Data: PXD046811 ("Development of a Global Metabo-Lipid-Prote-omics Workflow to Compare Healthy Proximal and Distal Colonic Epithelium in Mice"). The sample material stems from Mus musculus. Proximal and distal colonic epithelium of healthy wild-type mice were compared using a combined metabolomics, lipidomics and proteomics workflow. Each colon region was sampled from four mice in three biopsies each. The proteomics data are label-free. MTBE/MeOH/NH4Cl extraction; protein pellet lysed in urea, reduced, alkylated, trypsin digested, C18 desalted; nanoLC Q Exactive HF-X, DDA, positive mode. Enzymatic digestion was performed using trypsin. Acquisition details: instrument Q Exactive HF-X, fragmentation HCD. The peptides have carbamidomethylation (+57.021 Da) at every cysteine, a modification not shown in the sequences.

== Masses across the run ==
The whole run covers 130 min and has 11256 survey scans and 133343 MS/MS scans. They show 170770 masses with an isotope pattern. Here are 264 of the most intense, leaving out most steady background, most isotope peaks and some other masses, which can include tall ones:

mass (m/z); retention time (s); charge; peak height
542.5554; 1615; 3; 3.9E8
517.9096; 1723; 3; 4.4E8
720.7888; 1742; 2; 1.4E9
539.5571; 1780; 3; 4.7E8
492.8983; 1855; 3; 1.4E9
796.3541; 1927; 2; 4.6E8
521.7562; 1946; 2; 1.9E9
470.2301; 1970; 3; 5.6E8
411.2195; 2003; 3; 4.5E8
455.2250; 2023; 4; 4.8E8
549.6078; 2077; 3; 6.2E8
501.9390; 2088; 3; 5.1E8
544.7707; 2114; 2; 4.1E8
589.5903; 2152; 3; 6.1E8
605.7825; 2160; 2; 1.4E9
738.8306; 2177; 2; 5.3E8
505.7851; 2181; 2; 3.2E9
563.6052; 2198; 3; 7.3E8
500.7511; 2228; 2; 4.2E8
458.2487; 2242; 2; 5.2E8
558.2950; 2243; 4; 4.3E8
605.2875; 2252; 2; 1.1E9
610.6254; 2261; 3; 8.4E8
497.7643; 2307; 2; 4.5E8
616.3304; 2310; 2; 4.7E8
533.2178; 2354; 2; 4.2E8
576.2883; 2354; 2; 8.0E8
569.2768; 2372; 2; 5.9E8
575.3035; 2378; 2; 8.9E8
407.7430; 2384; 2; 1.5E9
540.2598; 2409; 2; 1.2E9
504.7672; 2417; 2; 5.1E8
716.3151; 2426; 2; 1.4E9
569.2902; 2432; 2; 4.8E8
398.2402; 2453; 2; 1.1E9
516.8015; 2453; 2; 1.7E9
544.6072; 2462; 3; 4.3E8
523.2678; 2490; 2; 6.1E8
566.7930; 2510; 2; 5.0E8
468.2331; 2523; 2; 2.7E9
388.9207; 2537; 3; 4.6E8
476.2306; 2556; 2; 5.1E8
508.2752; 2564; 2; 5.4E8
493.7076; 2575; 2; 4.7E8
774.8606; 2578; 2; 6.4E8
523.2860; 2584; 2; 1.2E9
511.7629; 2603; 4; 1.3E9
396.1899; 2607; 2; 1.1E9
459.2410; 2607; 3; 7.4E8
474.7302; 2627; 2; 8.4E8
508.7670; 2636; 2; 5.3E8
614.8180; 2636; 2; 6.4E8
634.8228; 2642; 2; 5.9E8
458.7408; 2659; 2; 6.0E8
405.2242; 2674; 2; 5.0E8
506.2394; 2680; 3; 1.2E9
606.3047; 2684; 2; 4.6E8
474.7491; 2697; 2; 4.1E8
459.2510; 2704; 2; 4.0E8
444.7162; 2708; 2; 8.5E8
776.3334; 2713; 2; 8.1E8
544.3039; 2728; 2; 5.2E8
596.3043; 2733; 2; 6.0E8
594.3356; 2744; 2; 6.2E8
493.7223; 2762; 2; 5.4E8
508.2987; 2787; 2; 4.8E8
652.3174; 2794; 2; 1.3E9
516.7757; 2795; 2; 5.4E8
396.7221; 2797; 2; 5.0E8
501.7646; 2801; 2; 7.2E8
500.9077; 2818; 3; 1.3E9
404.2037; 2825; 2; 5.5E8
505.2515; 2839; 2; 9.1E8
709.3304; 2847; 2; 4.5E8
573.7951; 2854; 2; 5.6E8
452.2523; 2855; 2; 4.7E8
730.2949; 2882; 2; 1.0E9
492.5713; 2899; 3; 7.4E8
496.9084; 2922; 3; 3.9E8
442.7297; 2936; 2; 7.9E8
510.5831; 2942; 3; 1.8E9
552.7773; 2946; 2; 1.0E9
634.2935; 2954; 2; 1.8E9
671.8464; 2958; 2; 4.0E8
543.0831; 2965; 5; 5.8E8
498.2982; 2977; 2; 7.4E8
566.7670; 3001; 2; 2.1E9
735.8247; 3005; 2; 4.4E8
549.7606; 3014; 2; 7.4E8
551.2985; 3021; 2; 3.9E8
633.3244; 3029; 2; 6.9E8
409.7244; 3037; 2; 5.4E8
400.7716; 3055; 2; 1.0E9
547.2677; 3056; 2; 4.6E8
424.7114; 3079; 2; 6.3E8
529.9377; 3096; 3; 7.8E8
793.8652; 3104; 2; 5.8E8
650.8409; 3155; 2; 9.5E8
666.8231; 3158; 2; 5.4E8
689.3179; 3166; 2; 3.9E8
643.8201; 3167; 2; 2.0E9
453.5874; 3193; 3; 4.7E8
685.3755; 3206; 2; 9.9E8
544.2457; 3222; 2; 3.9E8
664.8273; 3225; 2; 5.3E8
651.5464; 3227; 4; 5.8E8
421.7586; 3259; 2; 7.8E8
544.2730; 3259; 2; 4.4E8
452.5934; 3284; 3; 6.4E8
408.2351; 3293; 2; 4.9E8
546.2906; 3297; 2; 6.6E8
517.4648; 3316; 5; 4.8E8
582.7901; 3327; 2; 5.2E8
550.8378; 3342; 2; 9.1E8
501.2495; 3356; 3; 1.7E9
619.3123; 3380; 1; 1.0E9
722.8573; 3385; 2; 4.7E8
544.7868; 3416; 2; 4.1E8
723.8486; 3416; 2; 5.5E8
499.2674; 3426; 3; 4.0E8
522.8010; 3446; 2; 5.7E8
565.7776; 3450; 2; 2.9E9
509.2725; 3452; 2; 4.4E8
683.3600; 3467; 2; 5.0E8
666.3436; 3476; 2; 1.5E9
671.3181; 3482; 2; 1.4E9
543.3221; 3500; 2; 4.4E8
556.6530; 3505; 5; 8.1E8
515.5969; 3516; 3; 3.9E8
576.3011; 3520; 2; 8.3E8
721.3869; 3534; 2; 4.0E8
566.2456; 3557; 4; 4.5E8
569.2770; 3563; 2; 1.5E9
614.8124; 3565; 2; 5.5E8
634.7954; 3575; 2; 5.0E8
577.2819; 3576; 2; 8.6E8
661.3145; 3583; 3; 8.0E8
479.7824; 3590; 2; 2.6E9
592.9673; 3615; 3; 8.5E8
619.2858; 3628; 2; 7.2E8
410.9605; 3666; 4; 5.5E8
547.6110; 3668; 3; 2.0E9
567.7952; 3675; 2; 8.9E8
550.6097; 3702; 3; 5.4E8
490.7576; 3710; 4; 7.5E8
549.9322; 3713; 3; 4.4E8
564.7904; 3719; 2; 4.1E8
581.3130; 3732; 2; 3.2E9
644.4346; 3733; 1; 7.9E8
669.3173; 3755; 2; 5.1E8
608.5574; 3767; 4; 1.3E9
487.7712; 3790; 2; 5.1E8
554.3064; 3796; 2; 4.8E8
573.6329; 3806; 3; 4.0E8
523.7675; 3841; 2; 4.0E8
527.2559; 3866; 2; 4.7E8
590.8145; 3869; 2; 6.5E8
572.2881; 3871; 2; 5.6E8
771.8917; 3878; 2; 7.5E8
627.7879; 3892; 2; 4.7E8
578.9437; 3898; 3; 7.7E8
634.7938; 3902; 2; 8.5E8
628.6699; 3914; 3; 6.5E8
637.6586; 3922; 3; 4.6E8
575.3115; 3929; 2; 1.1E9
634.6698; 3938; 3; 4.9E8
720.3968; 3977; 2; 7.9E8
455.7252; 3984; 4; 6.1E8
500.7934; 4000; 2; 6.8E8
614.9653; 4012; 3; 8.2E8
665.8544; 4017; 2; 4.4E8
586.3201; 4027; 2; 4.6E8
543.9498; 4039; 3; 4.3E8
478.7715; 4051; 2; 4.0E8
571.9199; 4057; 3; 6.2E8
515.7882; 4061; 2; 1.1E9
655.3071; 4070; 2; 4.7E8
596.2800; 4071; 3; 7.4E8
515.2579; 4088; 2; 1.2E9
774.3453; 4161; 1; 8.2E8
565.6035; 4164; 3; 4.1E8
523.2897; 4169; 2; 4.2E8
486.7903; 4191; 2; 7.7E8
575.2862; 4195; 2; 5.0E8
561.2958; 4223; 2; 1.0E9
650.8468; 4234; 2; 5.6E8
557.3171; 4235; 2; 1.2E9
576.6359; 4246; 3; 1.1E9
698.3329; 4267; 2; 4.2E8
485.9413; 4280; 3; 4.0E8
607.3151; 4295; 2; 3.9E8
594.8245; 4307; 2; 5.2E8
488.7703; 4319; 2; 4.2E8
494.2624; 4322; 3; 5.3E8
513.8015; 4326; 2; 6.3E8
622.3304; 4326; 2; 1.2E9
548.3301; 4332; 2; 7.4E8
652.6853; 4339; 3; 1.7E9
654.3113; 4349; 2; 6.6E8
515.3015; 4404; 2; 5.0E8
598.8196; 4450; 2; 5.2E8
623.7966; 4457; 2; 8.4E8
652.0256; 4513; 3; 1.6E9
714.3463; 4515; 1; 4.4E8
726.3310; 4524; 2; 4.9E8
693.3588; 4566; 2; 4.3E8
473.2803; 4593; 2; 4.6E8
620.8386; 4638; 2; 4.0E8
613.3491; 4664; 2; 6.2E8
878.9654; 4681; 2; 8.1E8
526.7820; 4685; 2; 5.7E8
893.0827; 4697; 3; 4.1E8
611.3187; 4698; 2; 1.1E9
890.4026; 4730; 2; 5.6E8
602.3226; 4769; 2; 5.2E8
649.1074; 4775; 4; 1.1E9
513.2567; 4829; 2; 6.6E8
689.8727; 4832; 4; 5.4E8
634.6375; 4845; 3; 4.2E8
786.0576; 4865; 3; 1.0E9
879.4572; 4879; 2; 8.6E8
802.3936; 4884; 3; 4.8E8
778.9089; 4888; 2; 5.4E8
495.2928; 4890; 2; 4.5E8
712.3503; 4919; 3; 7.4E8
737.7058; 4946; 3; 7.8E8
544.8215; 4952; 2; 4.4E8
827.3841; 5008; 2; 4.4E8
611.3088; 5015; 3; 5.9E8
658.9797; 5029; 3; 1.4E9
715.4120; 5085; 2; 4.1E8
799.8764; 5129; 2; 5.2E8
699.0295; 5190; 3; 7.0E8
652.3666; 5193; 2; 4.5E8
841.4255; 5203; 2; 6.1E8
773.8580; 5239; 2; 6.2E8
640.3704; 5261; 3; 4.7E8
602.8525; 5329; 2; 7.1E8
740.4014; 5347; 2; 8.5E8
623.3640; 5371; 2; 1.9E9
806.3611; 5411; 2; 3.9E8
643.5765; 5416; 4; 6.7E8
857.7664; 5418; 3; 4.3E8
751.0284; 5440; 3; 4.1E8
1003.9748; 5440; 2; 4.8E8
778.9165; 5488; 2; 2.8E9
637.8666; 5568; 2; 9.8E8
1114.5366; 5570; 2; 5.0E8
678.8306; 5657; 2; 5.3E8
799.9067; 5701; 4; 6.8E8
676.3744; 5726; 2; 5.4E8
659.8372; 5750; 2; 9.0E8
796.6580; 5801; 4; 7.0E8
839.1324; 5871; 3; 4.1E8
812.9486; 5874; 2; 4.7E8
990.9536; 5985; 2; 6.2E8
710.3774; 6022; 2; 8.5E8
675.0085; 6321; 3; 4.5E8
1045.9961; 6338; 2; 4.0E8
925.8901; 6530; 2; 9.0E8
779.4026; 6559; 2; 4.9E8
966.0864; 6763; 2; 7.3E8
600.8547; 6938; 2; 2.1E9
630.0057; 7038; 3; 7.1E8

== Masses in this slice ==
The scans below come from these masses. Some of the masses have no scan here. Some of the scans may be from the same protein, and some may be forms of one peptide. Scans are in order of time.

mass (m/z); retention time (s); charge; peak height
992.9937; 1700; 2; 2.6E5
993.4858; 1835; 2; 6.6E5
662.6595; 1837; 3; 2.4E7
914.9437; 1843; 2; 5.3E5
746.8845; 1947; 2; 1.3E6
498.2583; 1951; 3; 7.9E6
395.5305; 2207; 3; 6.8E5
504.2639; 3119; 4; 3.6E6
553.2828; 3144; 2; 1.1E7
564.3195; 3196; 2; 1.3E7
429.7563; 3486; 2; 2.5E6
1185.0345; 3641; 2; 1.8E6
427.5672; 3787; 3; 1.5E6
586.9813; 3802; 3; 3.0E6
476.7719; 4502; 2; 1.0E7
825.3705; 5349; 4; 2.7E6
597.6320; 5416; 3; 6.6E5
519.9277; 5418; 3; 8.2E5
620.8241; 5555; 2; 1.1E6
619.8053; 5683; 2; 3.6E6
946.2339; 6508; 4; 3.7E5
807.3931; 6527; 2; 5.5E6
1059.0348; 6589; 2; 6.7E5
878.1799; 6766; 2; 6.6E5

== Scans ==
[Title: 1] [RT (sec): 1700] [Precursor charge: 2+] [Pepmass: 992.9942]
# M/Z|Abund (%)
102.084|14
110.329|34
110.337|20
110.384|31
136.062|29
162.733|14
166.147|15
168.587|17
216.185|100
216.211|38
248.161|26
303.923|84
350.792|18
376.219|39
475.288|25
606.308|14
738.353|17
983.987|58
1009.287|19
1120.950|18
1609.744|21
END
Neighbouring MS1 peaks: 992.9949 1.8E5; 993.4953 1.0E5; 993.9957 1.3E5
Fragment ions:
248.161: y2
376.219: y3
475.288: y4
983.987: parent-H2O++
1609.744: b16
Peptide matches:
  RLENGSSSSSTTTTTVQTK	60%
  anything else	40%
Source protein: Smoothelin (Smtn, Q921U8), if the peptide is right

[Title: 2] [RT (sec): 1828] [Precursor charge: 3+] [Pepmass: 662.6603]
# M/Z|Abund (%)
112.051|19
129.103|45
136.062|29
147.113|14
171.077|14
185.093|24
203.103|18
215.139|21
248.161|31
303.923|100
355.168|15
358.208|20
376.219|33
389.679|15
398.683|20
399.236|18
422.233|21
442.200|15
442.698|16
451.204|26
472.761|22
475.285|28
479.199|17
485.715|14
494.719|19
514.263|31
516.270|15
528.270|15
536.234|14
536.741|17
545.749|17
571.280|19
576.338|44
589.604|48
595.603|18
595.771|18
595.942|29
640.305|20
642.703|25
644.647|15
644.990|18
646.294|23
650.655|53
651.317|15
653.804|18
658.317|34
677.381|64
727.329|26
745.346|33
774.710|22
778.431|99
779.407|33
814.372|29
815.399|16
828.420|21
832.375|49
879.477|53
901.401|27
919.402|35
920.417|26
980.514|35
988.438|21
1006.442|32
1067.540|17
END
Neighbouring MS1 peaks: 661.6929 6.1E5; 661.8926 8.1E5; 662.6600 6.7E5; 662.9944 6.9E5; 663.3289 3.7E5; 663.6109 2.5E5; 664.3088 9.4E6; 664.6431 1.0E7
Fragment ions:
129.103: y1-H2O
147.113: y1
185.093: int TT-H2O
203.103: int TT
248.161: y2
358.208: y3-H2O
376.219: y3
399.236: b3
451.204: b9-H2O++
475.285: y4
494.719: b10-H2O++
514.263: b4
571.280: b5
576.338: y5
595.771: b12-H2O++
640.305: b6-H2O
646.294: b13-H2O++
658.317: b6
677.381: y6
727.329: b7-H2O
745.346: b7
778.431: y7
814.372: b8-H2O
832.375: b8
879.477: y8
901.401: b9-H2O
919.402: b9
920.417: b18++
980.514: y9
988.438: b10-H2O
1006.442: b10
1067.540: y10
Peptide matches:
  RLEN[Deamidated]GSSSSSTTTTTVQTK	98%
Source protein: Smoothelin (Smtn, Q921U8)

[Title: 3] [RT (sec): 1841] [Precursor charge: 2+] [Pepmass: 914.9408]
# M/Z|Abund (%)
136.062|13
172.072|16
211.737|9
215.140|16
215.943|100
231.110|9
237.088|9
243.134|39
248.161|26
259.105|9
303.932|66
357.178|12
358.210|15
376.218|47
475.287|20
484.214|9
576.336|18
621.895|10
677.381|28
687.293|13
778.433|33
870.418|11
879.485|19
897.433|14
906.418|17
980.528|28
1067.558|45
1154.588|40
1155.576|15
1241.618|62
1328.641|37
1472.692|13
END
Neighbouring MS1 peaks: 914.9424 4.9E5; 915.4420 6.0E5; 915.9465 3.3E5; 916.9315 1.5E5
Compared with scan 2, this peptide measures about 157.09 Da lighter. Shared peaks include that scan's y3, y4, y5, y6, y7, y8, y9 and y10. Moved by the same mass: scan 2's b4 to 357.178 (b3 here).
Fragment ions:
172.072: int NG
215.140: a2
243.134: b2
248.161: y2
259.105: int NGS
357.178: b3
358.210: y3-H2O
376.218: y3
475.287: y4
576.336: y5
677.381: y6
778.433: y7
879.485: y8
906.418: parent-NH3++
980.528: y9
1067.558: y10
1154.588: y11
1241.618: y12
1328.641: y13
1472.692: y15
Peptide matches:
  LENGSSSSSTTTTTVQTK	99%
Source protein: Smoothelin (Smtn, Q921U8)

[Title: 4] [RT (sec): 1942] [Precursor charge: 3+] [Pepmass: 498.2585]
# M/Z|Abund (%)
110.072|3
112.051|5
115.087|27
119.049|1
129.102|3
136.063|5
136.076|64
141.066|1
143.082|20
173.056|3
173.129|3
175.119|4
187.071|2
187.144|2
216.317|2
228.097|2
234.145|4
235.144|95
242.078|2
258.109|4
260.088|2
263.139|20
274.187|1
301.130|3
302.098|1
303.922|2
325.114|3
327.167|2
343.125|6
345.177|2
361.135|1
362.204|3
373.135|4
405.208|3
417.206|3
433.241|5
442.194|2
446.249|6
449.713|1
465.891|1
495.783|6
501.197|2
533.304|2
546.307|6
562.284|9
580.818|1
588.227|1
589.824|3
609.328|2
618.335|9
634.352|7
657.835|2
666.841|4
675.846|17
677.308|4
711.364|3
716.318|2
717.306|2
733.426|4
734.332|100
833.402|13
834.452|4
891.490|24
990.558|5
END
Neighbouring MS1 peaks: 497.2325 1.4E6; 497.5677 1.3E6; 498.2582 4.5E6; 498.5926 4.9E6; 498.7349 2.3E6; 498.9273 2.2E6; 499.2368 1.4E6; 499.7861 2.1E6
Fragment ions:
115.087: a2
143.082: b2
175.119: y1
242.078: int DGS-H2O
258.109: b3
260.088: int DGS
345.177: int GSTV
361.135: int DGST
405.208: y3
446.249: y8++
495.783: y9++
533.304: y4
546.307: y10++
580.818: y11-H2O++
589.824: y11++
609.328: y12-H2O++
618.335: y12++
634.352: y5
666.841: y13-H2O++
675.846: y13++
711.364: y14++
733.426: y6
891.490: y8
990.558: y9
Peptide matches:
  AADGSTVGTVTKTER	99%
Source protein: Smoothelin (Smtn, Q921U8)

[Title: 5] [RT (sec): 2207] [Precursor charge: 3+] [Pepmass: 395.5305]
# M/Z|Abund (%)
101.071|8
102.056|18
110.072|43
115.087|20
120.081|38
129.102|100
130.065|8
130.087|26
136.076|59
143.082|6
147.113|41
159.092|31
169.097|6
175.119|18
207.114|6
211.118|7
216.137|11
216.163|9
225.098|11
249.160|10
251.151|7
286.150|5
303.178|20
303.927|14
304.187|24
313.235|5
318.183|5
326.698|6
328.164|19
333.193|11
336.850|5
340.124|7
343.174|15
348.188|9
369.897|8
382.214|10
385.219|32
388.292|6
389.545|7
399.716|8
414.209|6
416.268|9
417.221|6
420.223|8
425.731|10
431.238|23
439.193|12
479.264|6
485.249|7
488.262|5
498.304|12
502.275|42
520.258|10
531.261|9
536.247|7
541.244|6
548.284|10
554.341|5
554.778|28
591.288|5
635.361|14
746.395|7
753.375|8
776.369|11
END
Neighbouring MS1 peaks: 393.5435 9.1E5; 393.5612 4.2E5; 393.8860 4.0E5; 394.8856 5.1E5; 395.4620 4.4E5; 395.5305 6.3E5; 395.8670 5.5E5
Fragment ions:
101.071: imm. Q
110.072: imm. H
120.081: imm. F
169.097: b2-H2O
175.119: y1
286.150: y2-NH3
303.178: y2
328.164: int AQQ
340.124: int SHD
414.209: y3-NH3
431.238: y3
439.193: b4
485.249: y4-NH3
502.275: y4
536.247: b5
746.395: y6
Peptide matches:
  VSHDPFAQQR	99%
Source protein: Receptor-interacting serine/threonine-protein kinase 1 (Ripk1, Q60855)

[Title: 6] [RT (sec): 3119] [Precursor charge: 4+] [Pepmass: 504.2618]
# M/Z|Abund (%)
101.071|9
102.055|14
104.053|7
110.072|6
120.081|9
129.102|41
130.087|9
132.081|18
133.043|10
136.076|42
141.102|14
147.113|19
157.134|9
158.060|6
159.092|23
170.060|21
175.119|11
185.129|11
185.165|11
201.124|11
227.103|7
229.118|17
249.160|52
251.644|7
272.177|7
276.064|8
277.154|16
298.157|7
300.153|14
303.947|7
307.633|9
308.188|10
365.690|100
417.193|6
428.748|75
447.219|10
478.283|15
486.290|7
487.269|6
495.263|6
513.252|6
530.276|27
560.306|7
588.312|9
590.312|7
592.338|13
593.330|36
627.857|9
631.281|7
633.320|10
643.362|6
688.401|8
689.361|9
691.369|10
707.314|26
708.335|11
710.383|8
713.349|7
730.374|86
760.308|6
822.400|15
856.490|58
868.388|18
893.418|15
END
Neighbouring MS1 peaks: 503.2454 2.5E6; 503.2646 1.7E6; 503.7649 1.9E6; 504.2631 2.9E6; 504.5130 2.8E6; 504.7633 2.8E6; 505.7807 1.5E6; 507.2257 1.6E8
Fragment ions:
102.055: imm. E
129.102: y1-H2O
130.087: y1-NH3
147.113: y1
159.092: imm. W
298.157: b2-NH3
300.153: int ADL
307.633: b5-NH3++
428.748: y8++
478.283: y9++
560.306: y5
592.338: y11++
627.857: y12++
631.281: b5
688.401: y6
856.490: y8
Peptide matches:
  WKNSDEADLVPAKEANVK	90%
Source protein: Chromobox protein homolog 1 (Cbx1, P83917)
Probably co-isolated: CKQLICDPSYVK/3 at m/z 504.25, with b3 417.193, b4 530.276, y5 593.330, b5 643.362, y7 868.388

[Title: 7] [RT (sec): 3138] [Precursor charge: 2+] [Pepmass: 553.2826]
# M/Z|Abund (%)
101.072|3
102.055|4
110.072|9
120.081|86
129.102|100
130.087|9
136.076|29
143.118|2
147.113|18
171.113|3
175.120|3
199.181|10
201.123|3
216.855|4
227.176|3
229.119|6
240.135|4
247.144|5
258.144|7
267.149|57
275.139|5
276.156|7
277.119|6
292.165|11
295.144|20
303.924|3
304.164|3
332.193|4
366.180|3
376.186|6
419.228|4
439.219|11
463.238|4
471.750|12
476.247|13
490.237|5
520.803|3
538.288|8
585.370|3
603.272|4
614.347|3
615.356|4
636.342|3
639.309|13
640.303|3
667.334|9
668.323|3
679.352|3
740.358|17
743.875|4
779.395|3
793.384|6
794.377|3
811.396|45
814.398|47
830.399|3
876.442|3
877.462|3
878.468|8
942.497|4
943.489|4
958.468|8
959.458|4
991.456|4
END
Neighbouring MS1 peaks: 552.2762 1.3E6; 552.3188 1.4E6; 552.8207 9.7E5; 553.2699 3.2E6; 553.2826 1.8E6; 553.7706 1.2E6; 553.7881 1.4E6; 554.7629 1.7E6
Fragment ions:
102.055: imm. E
120.081: imm. F
129.102: y1-H2O
130.087: y1-NH3
136.076: imm. Y
147.113: y1
258.144: y2-H2O
275.139: b2-NH3
276.156: y2
292.165: b2
376.186: int FEV
439.219: y3
463.238: y7-NH3++
471.750: y7++
538.288: y4
814.398: y6
942.497: y7
959.458: b7
Peptide matches:
  YKFEVYEK	99%
Source protein: Dihydrofolate reductase (Dhfr, P00375)
Probably co-isolated: FFATYGSGQK/2 at m/z 553.27, with b2 295.144, y3 332.193, b3 366.180, y4 419.228, y5 476.247, y6 639.309, y7 740.358, y8 811.396, y9 958.468

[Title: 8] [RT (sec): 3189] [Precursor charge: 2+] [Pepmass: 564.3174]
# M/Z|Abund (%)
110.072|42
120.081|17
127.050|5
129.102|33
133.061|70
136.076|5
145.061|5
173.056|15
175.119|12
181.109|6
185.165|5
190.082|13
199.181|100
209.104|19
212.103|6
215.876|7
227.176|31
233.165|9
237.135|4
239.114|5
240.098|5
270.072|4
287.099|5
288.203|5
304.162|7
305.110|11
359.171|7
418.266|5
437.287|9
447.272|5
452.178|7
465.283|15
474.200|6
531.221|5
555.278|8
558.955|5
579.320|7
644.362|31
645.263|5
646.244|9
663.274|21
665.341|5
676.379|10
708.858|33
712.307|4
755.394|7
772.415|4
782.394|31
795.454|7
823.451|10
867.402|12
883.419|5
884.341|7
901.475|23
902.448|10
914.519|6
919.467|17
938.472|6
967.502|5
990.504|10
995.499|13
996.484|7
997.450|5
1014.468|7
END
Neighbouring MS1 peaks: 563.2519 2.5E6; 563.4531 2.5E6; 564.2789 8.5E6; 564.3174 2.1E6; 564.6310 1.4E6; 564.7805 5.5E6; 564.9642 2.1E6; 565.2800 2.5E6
Fragment ions:
129.102: y1-H2O
199.181: a2
227.176: b2
418.266: y4
644.362: y6
755.394: y7-NH3
772.415: y7
823.451: b7
901.475: y8
Peptide matches:
  LIEQPELASK	99%
Source protein: Dihydrofolate reductase (Dhfr, P00375)

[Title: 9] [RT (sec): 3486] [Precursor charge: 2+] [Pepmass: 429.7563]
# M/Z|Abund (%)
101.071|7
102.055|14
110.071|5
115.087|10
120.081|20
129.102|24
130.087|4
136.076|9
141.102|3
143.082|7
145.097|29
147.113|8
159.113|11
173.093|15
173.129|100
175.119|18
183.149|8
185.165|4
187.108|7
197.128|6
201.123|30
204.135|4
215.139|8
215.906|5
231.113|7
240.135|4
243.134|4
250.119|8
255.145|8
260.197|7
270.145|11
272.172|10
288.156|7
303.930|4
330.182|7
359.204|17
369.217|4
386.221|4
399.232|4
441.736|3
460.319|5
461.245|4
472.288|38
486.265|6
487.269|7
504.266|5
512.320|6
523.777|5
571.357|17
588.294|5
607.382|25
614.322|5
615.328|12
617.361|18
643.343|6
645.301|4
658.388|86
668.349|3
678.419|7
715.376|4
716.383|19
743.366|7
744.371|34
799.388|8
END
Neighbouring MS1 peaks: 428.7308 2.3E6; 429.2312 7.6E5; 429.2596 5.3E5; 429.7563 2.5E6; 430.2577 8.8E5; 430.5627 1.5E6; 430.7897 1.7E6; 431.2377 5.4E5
Fragment ions:
159.113: int SV-CO
173.129: a2
175.119: y1
187.108: int SV
201.123: b2
255.145: y2-NH3
270.145: b3-H2O
272.172: y2
288.156: b3
359.204: y3
369.217: b4-H2O
472.288: y4
571.357: y5
658.388: y6
Peptide matches:
  SLSVLSPR	99%
Source protein: Smoothelin (Smtn, Q921U8)

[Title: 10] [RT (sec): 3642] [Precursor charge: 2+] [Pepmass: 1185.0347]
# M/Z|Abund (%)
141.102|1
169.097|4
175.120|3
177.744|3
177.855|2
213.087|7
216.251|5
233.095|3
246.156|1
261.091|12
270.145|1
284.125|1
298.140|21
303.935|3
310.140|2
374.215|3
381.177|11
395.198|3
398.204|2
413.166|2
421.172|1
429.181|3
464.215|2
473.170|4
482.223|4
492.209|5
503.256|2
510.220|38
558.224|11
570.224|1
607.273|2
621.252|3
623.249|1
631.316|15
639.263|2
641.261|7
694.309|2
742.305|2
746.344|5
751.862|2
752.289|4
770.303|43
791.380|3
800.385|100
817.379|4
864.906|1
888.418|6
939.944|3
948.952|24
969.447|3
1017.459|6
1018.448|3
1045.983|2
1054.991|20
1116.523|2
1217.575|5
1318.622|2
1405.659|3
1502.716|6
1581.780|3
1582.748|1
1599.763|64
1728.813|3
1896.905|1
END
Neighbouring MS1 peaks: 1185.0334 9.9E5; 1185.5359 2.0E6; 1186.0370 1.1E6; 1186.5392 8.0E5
Fragment ions:
141.102: int PA-CO
169.097: int PA
175.120: y1
213.087: int PD
233.095: a2
246.156: y2
261.091: b2
284.125: int DPA
298.140: int PAE
310.140: int PDP
374.215: y3
381.177: int PDPA
413.166: int DPAE
473.170: b4
503.256: y4
510.220: int PDPAE
570.224: b5
607.273: int PDPAEP
623.249: b6-H2O
631.316: y6
641.261: b6
742.305: a7
746.344: y7
751.862: y15++
752.289: b7-H2O
770.303: b7
791.380: y16-H2O++
800.385: y16++
817.379: y8
864.906: y17++
888.418: y9
939.944: y19-H2O++
948.952: y19++
1017.459: y10
1045.983: y21-H2O++
1054.991: y21++
1116.523: y11
1217.575: y12
1318.622: y13
1405.659: y14
1502.716: y15
1582.748: y16-NH3
1599.763: y16
1728.813: y17
1896.905: y19
Peptide matches:
  MEPDPAEPPSTTVEAAN[Deamidated]GAEQAR	99%
Source protein: Smoothelin (Smtn, Q921U8)

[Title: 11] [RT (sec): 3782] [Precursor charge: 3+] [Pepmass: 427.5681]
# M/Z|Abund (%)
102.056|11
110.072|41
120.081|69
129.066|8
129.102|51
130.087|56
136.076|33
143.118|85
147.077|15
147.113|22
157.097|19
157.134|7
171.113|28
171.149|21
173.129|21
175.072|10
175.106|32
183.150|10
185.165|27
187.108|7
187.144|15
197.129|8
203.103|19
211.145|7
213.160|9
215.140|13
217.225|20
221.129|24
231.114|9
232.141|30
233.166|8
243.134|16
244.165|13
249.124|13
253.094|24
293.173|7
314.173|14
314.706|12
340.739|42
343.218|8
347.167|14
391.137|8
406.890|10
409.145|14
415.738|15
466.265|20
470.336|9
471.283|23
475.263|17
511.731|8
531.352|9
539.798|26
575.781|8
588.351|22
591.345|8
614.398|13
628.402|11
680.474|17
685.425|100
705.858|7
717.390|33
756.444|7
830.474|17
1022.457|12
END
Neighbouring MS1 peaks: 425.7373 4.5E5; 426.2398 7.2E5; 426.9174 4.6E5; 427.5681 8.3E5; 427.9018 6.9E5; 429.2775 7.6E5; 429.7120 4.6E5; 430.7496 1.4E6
Fragment ions:
102.056: imm. E
120.081: imm. F
175.106: a2
203.103: b2
232.141: y2
347.167: y3
415.738: y7++
466.265: y8++
475.263: y4
539.798: y9++
588.351: y5
717.390: y6
830.474: y7
Peptide matches:
  TTFTIEIKDGR	99%
Source protein: Smoothelin (Smtn, Q921U8)

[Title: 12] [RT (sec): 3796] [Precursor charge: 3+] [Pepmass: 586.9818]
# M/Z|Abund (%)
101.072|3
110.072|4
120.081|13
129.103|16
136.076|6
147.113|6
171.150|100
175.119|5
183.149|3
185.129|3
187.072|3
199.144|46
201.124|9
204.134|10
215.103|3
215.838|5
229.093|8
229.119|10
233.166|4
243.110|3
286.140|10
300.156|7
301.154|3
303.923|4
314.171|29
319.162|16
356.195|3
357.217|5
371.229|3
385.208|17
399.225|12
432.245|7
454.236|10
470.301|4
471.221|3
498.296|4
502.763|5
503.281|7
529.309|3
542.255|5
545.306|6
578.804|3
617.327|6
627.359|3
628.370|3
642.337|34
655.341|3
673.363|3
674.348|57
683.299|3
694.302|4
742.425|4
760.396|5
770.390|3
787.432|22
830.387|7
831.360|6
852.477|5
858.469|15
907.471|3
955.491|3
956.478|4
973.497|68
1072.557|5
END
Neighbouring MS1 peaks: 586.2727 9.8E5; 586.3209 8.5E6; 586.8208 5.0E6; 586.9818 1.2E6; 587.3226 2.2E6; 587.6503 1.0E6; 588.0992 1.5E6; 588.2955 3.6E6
Fragment ions:
110.072: imm. H
175.119: y1
201.124: a2
229.119: b2
454.236: b8++
502.763: b9++
642.337: y5
852.477: y7
907.471: b8
Peptide matches:
  VEELKGHNPLPSPWR	90%
Source protein: Glutamine--tRNA ligase (Qars1, Q8BML9)
Probably co-isolated: VVDALGNAIDGK/2 at m/z 586.32, with y1 147.113, b2 199.144, y2 204.134, b3 314.171, y3 319.162, b4 385.208, y4 432.245, b5 498.296, y5 503.281, y6 617.327, y7 674.348, y8 787.432, y9 858.469, y10 973.497

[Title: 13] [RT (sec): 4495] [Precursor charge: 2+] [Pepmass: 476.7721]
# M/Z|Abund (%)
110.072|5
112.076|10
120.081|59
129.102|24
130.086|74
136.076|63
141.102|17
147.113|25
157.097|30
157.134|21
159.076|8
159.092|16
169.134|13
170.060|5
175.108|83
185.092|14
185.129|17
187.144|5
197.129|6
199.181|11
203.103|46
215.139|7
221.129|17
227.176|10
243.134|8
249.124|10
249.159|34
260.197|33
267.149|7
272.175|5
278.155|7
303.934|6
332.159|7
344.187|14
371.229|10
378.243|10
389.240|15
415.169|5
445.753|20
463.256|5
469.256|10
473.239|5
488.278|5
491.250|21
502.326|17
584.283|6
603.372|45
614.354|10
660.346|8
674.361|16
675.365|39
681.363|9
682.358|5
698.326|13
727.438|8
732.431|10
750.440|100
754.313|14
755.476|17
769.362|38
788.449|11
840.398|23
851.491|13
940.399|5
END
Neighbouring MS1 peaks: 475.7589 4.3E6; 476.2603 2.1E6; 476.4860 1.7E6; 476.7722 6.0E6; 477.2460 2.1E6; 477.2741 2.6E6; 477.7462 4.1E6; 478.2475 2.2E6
Relative to scan 11, the neutral mass is about 328.15 Da lighter. Recurring here: that scan's b2. Moved by the same mass: that scan's y4 to 147.113 (y1 here), y5 to 260.197 (y2 here), y6 to 389.240 (y3 here), y7 to 502.326 (y4 here).
Fragment ions:
120.081: imm. F
129.102: y1-H2O
130.086: y1-NH3
147.113: y1
175.108: a2
185.092: b2-H2O
187.144: int TI-CO
197.129: int TI-H2O
203.103: b2
215.139: int TI
221.129: int TF-CO
243.134: int IE
249.124: int TF
260.197: y2
332.159: b3-H2O
371.229: y3-H2O
389.240: y3
463.256: int TFTI
491.250: int FTIE
502.326: y4
603.372: y5
732.431: y6-H2O
750.440: y6
851.491: y7
Peptide matches:
  TTFTIEIK	99%
Source protein: Smoothelin (Smtn, Q921U8)

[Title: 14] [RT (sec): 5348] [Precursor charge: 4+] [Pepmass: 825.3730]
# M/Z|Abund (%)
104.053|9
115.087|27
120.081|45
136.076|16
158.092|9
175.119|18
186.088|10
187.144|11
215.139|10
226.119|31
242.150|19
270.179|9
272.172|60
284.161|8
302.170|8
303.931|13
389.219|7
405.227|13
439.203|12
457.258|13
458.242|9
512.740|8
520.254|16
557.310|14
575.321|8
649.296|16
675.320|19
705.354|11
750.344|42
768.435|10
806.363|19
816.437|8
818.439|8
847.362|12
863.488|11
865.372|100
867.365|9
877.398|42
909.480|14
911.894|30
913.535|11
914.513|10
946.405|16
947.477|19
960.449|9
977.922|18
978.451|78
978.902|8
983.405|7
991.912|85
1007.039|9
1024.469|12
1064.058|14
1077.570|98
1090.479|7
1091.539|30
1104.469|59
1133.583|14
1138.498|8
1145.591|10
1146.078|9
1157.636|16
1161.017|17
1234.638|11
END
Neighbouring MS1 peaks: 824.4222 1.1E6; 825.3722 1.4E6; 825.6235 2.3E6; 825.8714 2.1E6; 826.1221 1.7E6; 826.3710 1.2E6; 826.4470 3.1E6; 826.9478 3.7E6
Fragment ions:
104.053: imm. M
120.081: imm. F
158.092: y1-NH3
175.119: y1
226.119: int PQ
242.150: int QL
405.227: y3
439.203: b7++
512.740: b8++
520.254: y4
649.296: y5
675.320: b5
750.344: y6
806.363: b6
847.362: y7-H2O
865.372: y7
877.398: b7
911.894: b16++
960.449: y8-H2O
978.451: y8
983.405: b17-NH3++
991.912: b17++
1024.469: b8
1091.539: y9
1104.469: b19++
1161.017: b20++
Peptide matches:
  RQNFEMAFSSAETHADCPQLLDTEDMVR	99%
Source protein: a variant or close relative of Smoothelin (Smtn, Q921U8)

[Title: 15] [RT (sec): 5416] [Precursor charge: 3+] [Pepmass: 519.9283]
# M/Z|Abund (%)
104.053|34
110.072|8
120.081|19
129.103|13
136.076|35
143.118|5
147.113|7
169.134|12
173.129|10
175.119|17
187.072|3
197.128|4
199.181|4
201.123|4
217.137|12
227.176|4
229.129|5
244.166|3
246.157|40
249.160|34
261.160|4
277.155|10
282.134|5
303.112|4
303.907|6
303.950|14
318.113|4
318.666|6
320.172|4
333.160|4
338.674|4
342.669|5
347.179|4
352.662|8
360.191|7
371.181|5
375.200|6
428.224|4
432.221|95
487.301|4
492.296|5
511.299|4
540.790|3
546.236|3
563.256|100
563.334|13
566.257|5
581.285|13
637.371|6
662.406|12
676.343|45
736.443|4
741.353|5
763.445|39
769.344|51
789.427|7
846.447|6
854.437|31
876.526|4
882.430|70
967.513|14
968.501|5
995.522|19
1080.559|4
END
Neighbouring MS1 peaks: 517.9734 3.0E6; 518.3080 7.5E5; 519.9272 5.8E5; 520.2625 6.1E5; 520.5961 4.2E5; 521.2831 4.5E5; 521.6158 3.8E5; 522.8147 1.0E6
Fragment ions:
104.053: imm. M
120.081: imm. F
136.076: imm. Y
175.119: y1
187.072: int GE
199.181: int LL-CO
227.176: int LL
229.129: y2-NH3
246.157: y2
282.134: y5++
303.112: int NMG
318.113: int MGE
320.172: b2
338.674: y6++
375.200: y3
432.221: y4
546.236: y5-NH3
563.256: y5
581.285: b4
676.343: y6
741.353: a6
769.344: b6
789.427: y7
846.447: y8
854.437: a7
882.430: b7
967.513: a8
995.522: b8
Peptide matches:
  YRFNMGLLMGEAR	99%
Source protein: Glutamine--tRNA ligase (Qars1, Q8BML9)

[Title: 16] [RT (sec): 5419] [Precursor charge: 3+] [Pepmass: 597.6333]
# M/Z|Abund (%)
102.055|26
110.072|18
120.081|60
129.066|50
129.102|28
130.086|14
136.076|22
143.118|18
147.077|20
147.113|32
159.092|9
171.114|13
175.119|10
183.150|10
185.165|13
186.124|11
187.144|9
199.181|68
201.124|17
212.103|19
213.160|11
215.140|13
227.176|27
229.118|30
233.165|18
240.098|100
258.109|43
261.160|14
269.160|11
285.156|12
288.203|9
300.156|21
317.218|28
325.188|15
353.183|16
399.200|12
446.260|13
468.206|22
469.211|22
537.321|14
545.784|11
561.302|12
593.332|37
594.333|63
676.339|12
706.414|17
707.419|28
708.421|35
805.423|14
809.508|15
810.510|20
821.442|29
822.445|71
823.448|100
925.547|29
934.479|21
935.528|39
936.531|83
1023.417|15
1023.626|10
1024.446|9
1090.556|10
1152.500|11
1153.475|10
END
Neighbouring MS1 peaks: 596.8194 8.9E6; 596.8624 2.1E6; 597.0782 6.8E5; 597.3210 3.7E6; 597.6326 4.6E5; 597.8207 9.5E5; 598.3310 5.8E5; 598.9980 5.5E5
Fragment ions:
102.055: imm. E
110.072: imm. H
129.102: y1-H2O
130.086: y1-NH3
136.076: imm. Y
147.113: y1
199.181: a2
227.176: b2
399.200: y3
1152.500: y9
Peptide matches:
  IIVEAIEGMCYLHDK	90%
Source protein: Receptor-interacting serine/threonine-protein kinase 1 (Ripk1, Q60855)
Probably co-isolated: EQIDIFEGIK/2 at m/z 596.32, with b2 258.109, y3 317.218, y4 446.260, y5 593.332, y6 706.414, y7 821.442

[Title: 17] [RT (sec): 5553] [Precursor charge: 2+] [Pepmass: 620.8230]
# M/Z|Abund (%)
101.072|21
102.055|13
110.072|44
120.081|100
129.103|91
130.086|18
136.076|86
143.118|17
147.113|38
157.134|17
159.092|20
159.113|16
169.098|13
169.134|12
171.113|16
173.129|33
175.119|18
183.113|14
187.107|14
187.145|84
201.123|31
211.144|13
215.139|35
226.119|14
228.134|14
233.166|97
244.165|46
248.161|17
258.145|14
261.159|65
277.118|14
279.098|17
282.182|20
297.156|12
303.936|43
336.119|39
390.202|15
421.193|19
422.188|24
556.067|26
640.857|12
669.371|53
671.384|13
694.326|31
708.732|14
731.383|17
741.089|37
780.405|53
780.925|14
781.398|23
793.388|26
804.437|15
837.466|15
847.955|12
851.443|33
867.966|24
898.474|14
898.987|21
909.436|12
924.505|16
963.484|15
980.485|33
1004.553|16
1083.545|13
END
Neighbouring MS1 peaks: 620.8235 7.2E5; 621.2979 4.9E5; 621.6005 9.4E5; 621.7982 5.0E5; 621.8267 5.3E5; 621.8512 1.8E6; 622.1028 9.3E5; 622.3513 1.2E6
Fragment ions:
101.072: imm. Q
102.055: imm. E
120.081: imm. F
129.103: y1-H2O
130.086: y1-NH3
147.113: y1
233.166: a2
258.145: y2-NH3
261.159: b2
390.202: b3
780.405: y6
851.443: y7
980.485: y8
Peptide matches:
  LFEAPNFFQK	90%
Source protein: Poly(A) polymerase alpha (Papola, Q61183)

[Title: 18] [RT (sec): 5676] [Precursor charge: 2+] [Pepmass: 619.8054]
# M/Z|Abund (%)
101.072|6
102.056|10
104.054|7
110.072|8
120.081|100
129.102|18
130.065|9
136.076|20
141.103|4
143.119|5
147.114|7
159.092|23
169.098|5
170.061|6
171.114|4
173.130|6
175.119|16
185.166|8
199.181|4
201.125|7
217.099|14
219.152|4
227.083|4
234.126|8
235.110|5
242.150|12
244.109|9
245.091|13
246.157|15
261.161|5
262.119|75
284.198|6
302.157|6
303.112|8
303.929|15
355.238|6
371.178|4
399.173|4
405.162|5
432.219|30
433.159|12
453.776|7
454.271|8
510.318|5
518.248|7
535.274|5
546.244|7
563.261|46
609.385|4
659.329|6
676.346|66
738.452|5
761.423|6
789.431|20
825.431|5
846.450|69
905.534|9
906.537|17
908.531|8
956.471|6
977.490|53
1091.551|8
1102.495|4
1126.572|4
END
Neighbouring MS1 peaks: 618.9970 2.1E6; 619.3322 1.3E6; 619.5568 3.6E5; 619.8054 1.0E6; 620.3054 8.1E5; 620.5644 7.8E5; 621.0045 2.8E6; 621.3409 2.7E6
Against scan 15, this peptide measures about 319.17 Da lighter. Recurring here: that scan's y1, y2, y4, y7 and y8. Moved by the same mass: that scan's b4 to 262.119 (b2 here), b7 to 563.261 (b5 here), b8 to 676.346 (b6 here).
Fragment ions:
102.056: imm. E
104.054: imm. M
120.081: imm. F
143.119: int GL-CO
171.114: int GL
175.119: y1
234.126: a2
244.109: b2-H2O
245.091: b2-NH3
246.157: y2
262.119: b2
284.198: int GLL
303.112: int NMG
432.219: y4
433.159: b4-NH3
535.274: a5
546.244: b5-NH3
563.261: b5
659.329: b6-NH3
676.346: b6
789.431: y7
846.450: y8
977.490: y9
Peptide matches:
  FNMGLLMGEAR	99%
Source protein: Glutamine--tRNA ligase (Qars1, Q8BML9)

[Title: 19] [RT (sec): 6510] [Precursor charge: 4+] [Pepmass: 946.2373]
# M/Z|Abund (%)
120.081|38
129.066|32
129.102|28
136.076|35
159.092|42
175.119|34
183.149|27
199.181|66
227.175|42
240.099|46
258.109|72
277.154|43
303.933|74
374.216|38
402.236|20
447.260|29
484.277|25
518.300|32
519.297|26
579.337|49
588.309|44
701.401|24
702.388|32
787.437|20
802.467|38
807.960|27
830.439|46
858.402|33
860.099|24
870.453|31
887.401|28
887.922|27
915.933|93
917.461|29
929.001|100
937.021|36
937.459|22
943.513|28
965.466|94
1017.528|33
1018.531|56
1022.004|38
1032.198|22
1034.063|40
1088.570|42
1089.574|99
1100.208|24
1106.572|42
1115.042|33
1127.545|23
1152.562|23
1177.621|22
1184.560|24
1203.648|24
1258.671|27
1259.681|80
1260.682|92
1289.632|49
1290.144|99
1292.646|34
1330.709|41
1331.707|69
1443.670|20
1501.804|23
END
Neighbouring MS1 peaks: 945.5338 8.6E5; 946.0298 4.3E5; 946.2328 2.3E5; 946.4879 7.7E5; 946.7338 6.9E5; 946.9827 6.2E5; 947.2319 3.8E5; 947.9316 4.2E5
Fragment ions:
136.076: imm. Y
159.092: imm. W
175.119: y1
199.181: a2
227.175: b2
484.277: b4
579.337: y5
870.453: b15++
915.933: y17++
965.466: y18++
1022.004: y19++
1100.208: y30+++
1115.042: y20++
1152.562: y10
1443.670: y12
Peptide matches:
  LIEQPELASKVDMVWIVGGSSVYQEAMNQPGHLR	90%
Source protein: Dihydrofolate reductase (Dhfr, P00375)
Probably co-isolated: LYIGLAGLATDVQTVAQR/2 at m/z 945.03, with b2 277.154, y3 374.216, b4 447.260, y6 702.388, y9 1017.528, y10 1088.570, y12 1258.671

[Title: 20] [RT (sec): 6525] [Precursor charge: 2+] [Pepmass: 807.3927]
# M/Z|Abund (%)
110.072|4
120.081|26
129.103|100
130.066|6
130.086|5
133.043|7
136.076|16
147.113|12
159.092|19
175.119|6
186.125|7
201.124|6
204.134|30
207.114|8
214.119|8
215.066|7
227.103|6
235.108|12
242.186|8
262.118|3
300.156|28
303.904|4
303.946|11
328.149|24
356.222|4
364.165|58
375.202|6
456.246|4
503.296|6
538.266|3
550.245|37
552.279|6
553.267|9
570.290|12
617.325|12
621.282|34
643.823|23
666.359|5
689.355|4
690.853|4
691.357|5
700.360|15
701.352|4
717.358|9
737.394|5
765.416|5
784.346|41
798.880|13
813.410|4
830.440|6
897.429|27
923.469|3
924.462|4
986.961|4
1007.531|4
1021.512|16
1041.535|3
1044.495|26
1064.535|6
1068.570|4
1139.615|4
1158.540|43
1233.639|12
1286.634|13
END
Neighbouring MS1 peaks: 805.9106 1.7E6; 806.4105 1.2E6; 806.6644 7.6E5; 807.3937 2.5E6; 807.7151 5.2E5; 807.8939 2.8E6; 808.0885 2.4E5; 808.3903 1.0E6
Fragment ions:
120.081: imm. F
129.103: y1-H2O
130.086: y1-NH3
133.043: imm. C(cam)
136.076: imm. Y
147.113: y1
159.092: imm. W
186.125: y2-H2O
204.134: y2
207.114: int YA-CO
215.066: b2
235.108: int YA
242.186: int IK
262.118: int NF
300.156: a3
328.149: b3
364.165: y3
375.202: int NFL
456.246: b4
503.296: int IKNF
538.266: int NFLY
550.245: y4
552.279: b5-H2O
553.267: b5-NH3
570.290: b5
621.282: y5
643.823: y10++
700.360: y11++
717.358: b6
784.346: y6
798.880: parent-NH3++
813.410: b7-NH3
830.440: b7
897.429: y7
1044.495: y8
1064.535: b9
1158.540: y9
1286.634: y10
Peptide matches:
  [Acetyl]-GDIKNFLYAWCGK	99%
Source protein: ATP-dependent RNA helicase A (Dhx9, O70133)

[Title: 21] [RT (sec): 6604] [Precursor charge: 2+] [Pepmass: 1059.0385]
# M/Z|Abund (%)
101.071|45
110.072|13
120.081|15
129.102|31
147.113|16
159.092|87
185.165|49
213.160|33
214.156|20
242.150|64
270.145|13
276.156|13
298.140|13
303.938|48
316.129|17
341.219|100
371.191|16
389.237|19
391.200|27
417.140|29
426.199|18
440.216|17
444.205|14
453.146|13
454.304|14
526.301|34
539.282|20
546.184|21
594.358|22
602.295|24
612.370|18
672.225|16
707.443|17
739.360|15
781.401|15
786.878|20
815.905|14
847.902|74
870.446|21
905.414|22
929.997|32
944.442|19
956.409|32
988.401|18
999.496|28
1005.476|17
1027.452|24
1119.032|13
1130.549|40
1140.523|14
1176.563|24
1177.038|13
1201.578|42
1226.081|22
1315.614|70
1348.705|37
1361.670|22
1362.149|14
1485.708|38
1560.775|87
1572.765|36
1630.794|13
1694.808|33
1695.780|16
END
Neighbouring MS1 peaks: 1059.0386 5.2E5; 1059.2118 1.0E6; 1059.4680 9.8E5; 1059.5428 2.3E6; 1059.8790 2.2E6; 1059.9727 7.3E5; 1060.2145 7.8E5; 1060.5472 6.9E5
Fragment ions:
101.071: imm. Q
214.156: a2
242.150: b2
371.191: b3
440.216: b4-H2O
539.282: b5-H2O
781.401: y6
1348.705: y11
1560.775: y13
Peptide matches:
  LQESVPDPELIDLIYCGR	90%
Source protein: Ubiquitin-like protein 7 (Ubl7, Q91W67)
Probably co-isolated: DDWESGLNAMECALHLEK/2 at m/z 1059.47, with y1 147.113, y2 276.156, y3 389.237, b3 417.140, y4 526.301, b4 546.184, y7 870.446, b9 988.401, y8 999.496, y10 1201.578, y11 1315.614

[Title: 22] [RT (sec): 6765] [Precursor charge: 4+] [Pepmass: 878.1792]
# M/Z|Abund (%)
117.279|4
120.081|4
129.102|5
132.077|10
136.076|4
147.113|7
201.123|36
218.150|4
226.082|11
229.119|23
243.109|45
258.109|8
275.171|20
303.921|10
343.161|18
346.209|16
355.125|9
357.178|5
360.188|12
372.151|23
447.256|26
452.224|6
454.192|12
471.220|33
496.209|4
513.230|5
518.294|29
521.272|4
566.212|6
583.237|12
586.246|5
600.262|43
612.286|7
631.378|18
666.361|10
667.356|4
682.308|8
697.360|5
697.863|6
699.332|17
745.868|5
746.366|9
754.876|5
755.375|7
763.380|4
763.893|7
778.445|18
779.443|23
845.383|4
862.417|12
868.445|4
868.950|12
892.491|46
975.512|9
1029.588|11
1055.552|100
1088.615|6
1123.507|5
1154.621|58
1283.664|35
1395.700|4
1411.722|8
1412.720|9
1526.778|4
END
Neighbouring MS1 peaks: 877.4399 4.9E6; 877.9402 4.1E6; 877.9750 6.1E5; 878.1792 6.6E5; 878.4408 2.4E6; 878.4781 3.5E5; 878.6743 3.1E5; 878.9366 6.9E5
Fragment ions: no ion series assigned
Peptide matches: no reliable match

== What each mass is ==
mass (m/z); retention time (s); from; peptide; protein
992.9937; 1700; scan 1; RLENGSSSSSTTTTTVQTK (uncertain); Smtn, if the peptide is right
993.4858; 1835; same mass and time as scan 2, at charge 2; RLEN[Deamidated]GSSSSSTTTTTVQTK; Smtn
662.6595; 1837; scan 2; RLEN[Deamidated]GSSSSSTTTTTVQTK; Smtn
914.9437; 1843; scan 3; LENGSSSSSTTTTTVQTK; Smtn
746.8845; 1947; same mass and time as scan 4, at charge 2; AADGSTVGTVTKTER; Smtn
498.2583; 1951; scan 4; AADGSTVGTVTKTER; Smtn
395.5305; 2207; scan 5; VSHDPFAQQR; Ripk1
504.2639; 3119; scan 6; WKNSDEADLVPAKEANVK; Cbx1
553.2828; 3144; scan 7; YKFEVYEK; Dhfr
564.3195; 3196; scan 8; LIEQPELASK; Dhfr
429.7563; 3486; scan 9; SLSVLSPR; Smtn
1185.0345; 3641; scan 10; MEPDPAEPPSTTVEAAN[Deamidated]GAEQAR; Smtn
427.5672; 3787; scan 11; TTFTIEIKDGR; Smtn
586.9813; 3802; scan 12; VEELKGHNPLPSPWR; Qars1
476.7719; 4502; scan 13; TTFTIEIK; Smtn
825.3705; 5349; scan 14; RQNFEMAFSSAETHADCPQLLDTEDMVR; a variant or close relative of Smtn
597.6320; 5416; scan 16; IIVEAIEGMCYLHDK; Ripk1
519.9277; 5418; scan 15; YRFNMGLLMGEAR; Qars1
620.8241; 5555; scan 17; LFEAPNFFQK; Papola
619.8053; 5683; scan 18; FNMGLLMGEAR; Qars1
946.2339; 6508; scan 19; LIEQPELASKVDMVWIVGGSSVYQEAMNQPGHLR; Dhfr
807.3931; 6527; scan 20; [Acetyl]-GDIKNFLYAWCGK; Dhx9
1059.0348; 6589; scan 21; LQESVPDPELIDLIYCGR; Ubl7
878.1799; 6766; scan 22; unlabelled; -

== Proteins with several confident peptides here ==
- Scans 2, 3, 4, 9, 10, 11, 13 and 14: 8 peptides of Smoothelin (Smtn, Q921U8) or of its close relatives. Scan 1 may belong here too.
- Scans 5 and 16: 2 peptides of Receptor-interacting serine/threonine-protein kinase 1 (Ripk1, Q60855). These scans cover residues 118-132 and 414-423 of its 656 residues.
- Scans 7, 8 and 19: 3 peptides of Dihydrofolate reductase (Dhfr, P00375). These scans cover residues 100-133 and 178-185 of its 187 residues.
- Scans 12, 15 and 18: 3 peptides of Glutamine--tRNA ligase (Qars1, Q8BML9). These scans cover residues 142-154 and 362-376 of its 775 residues.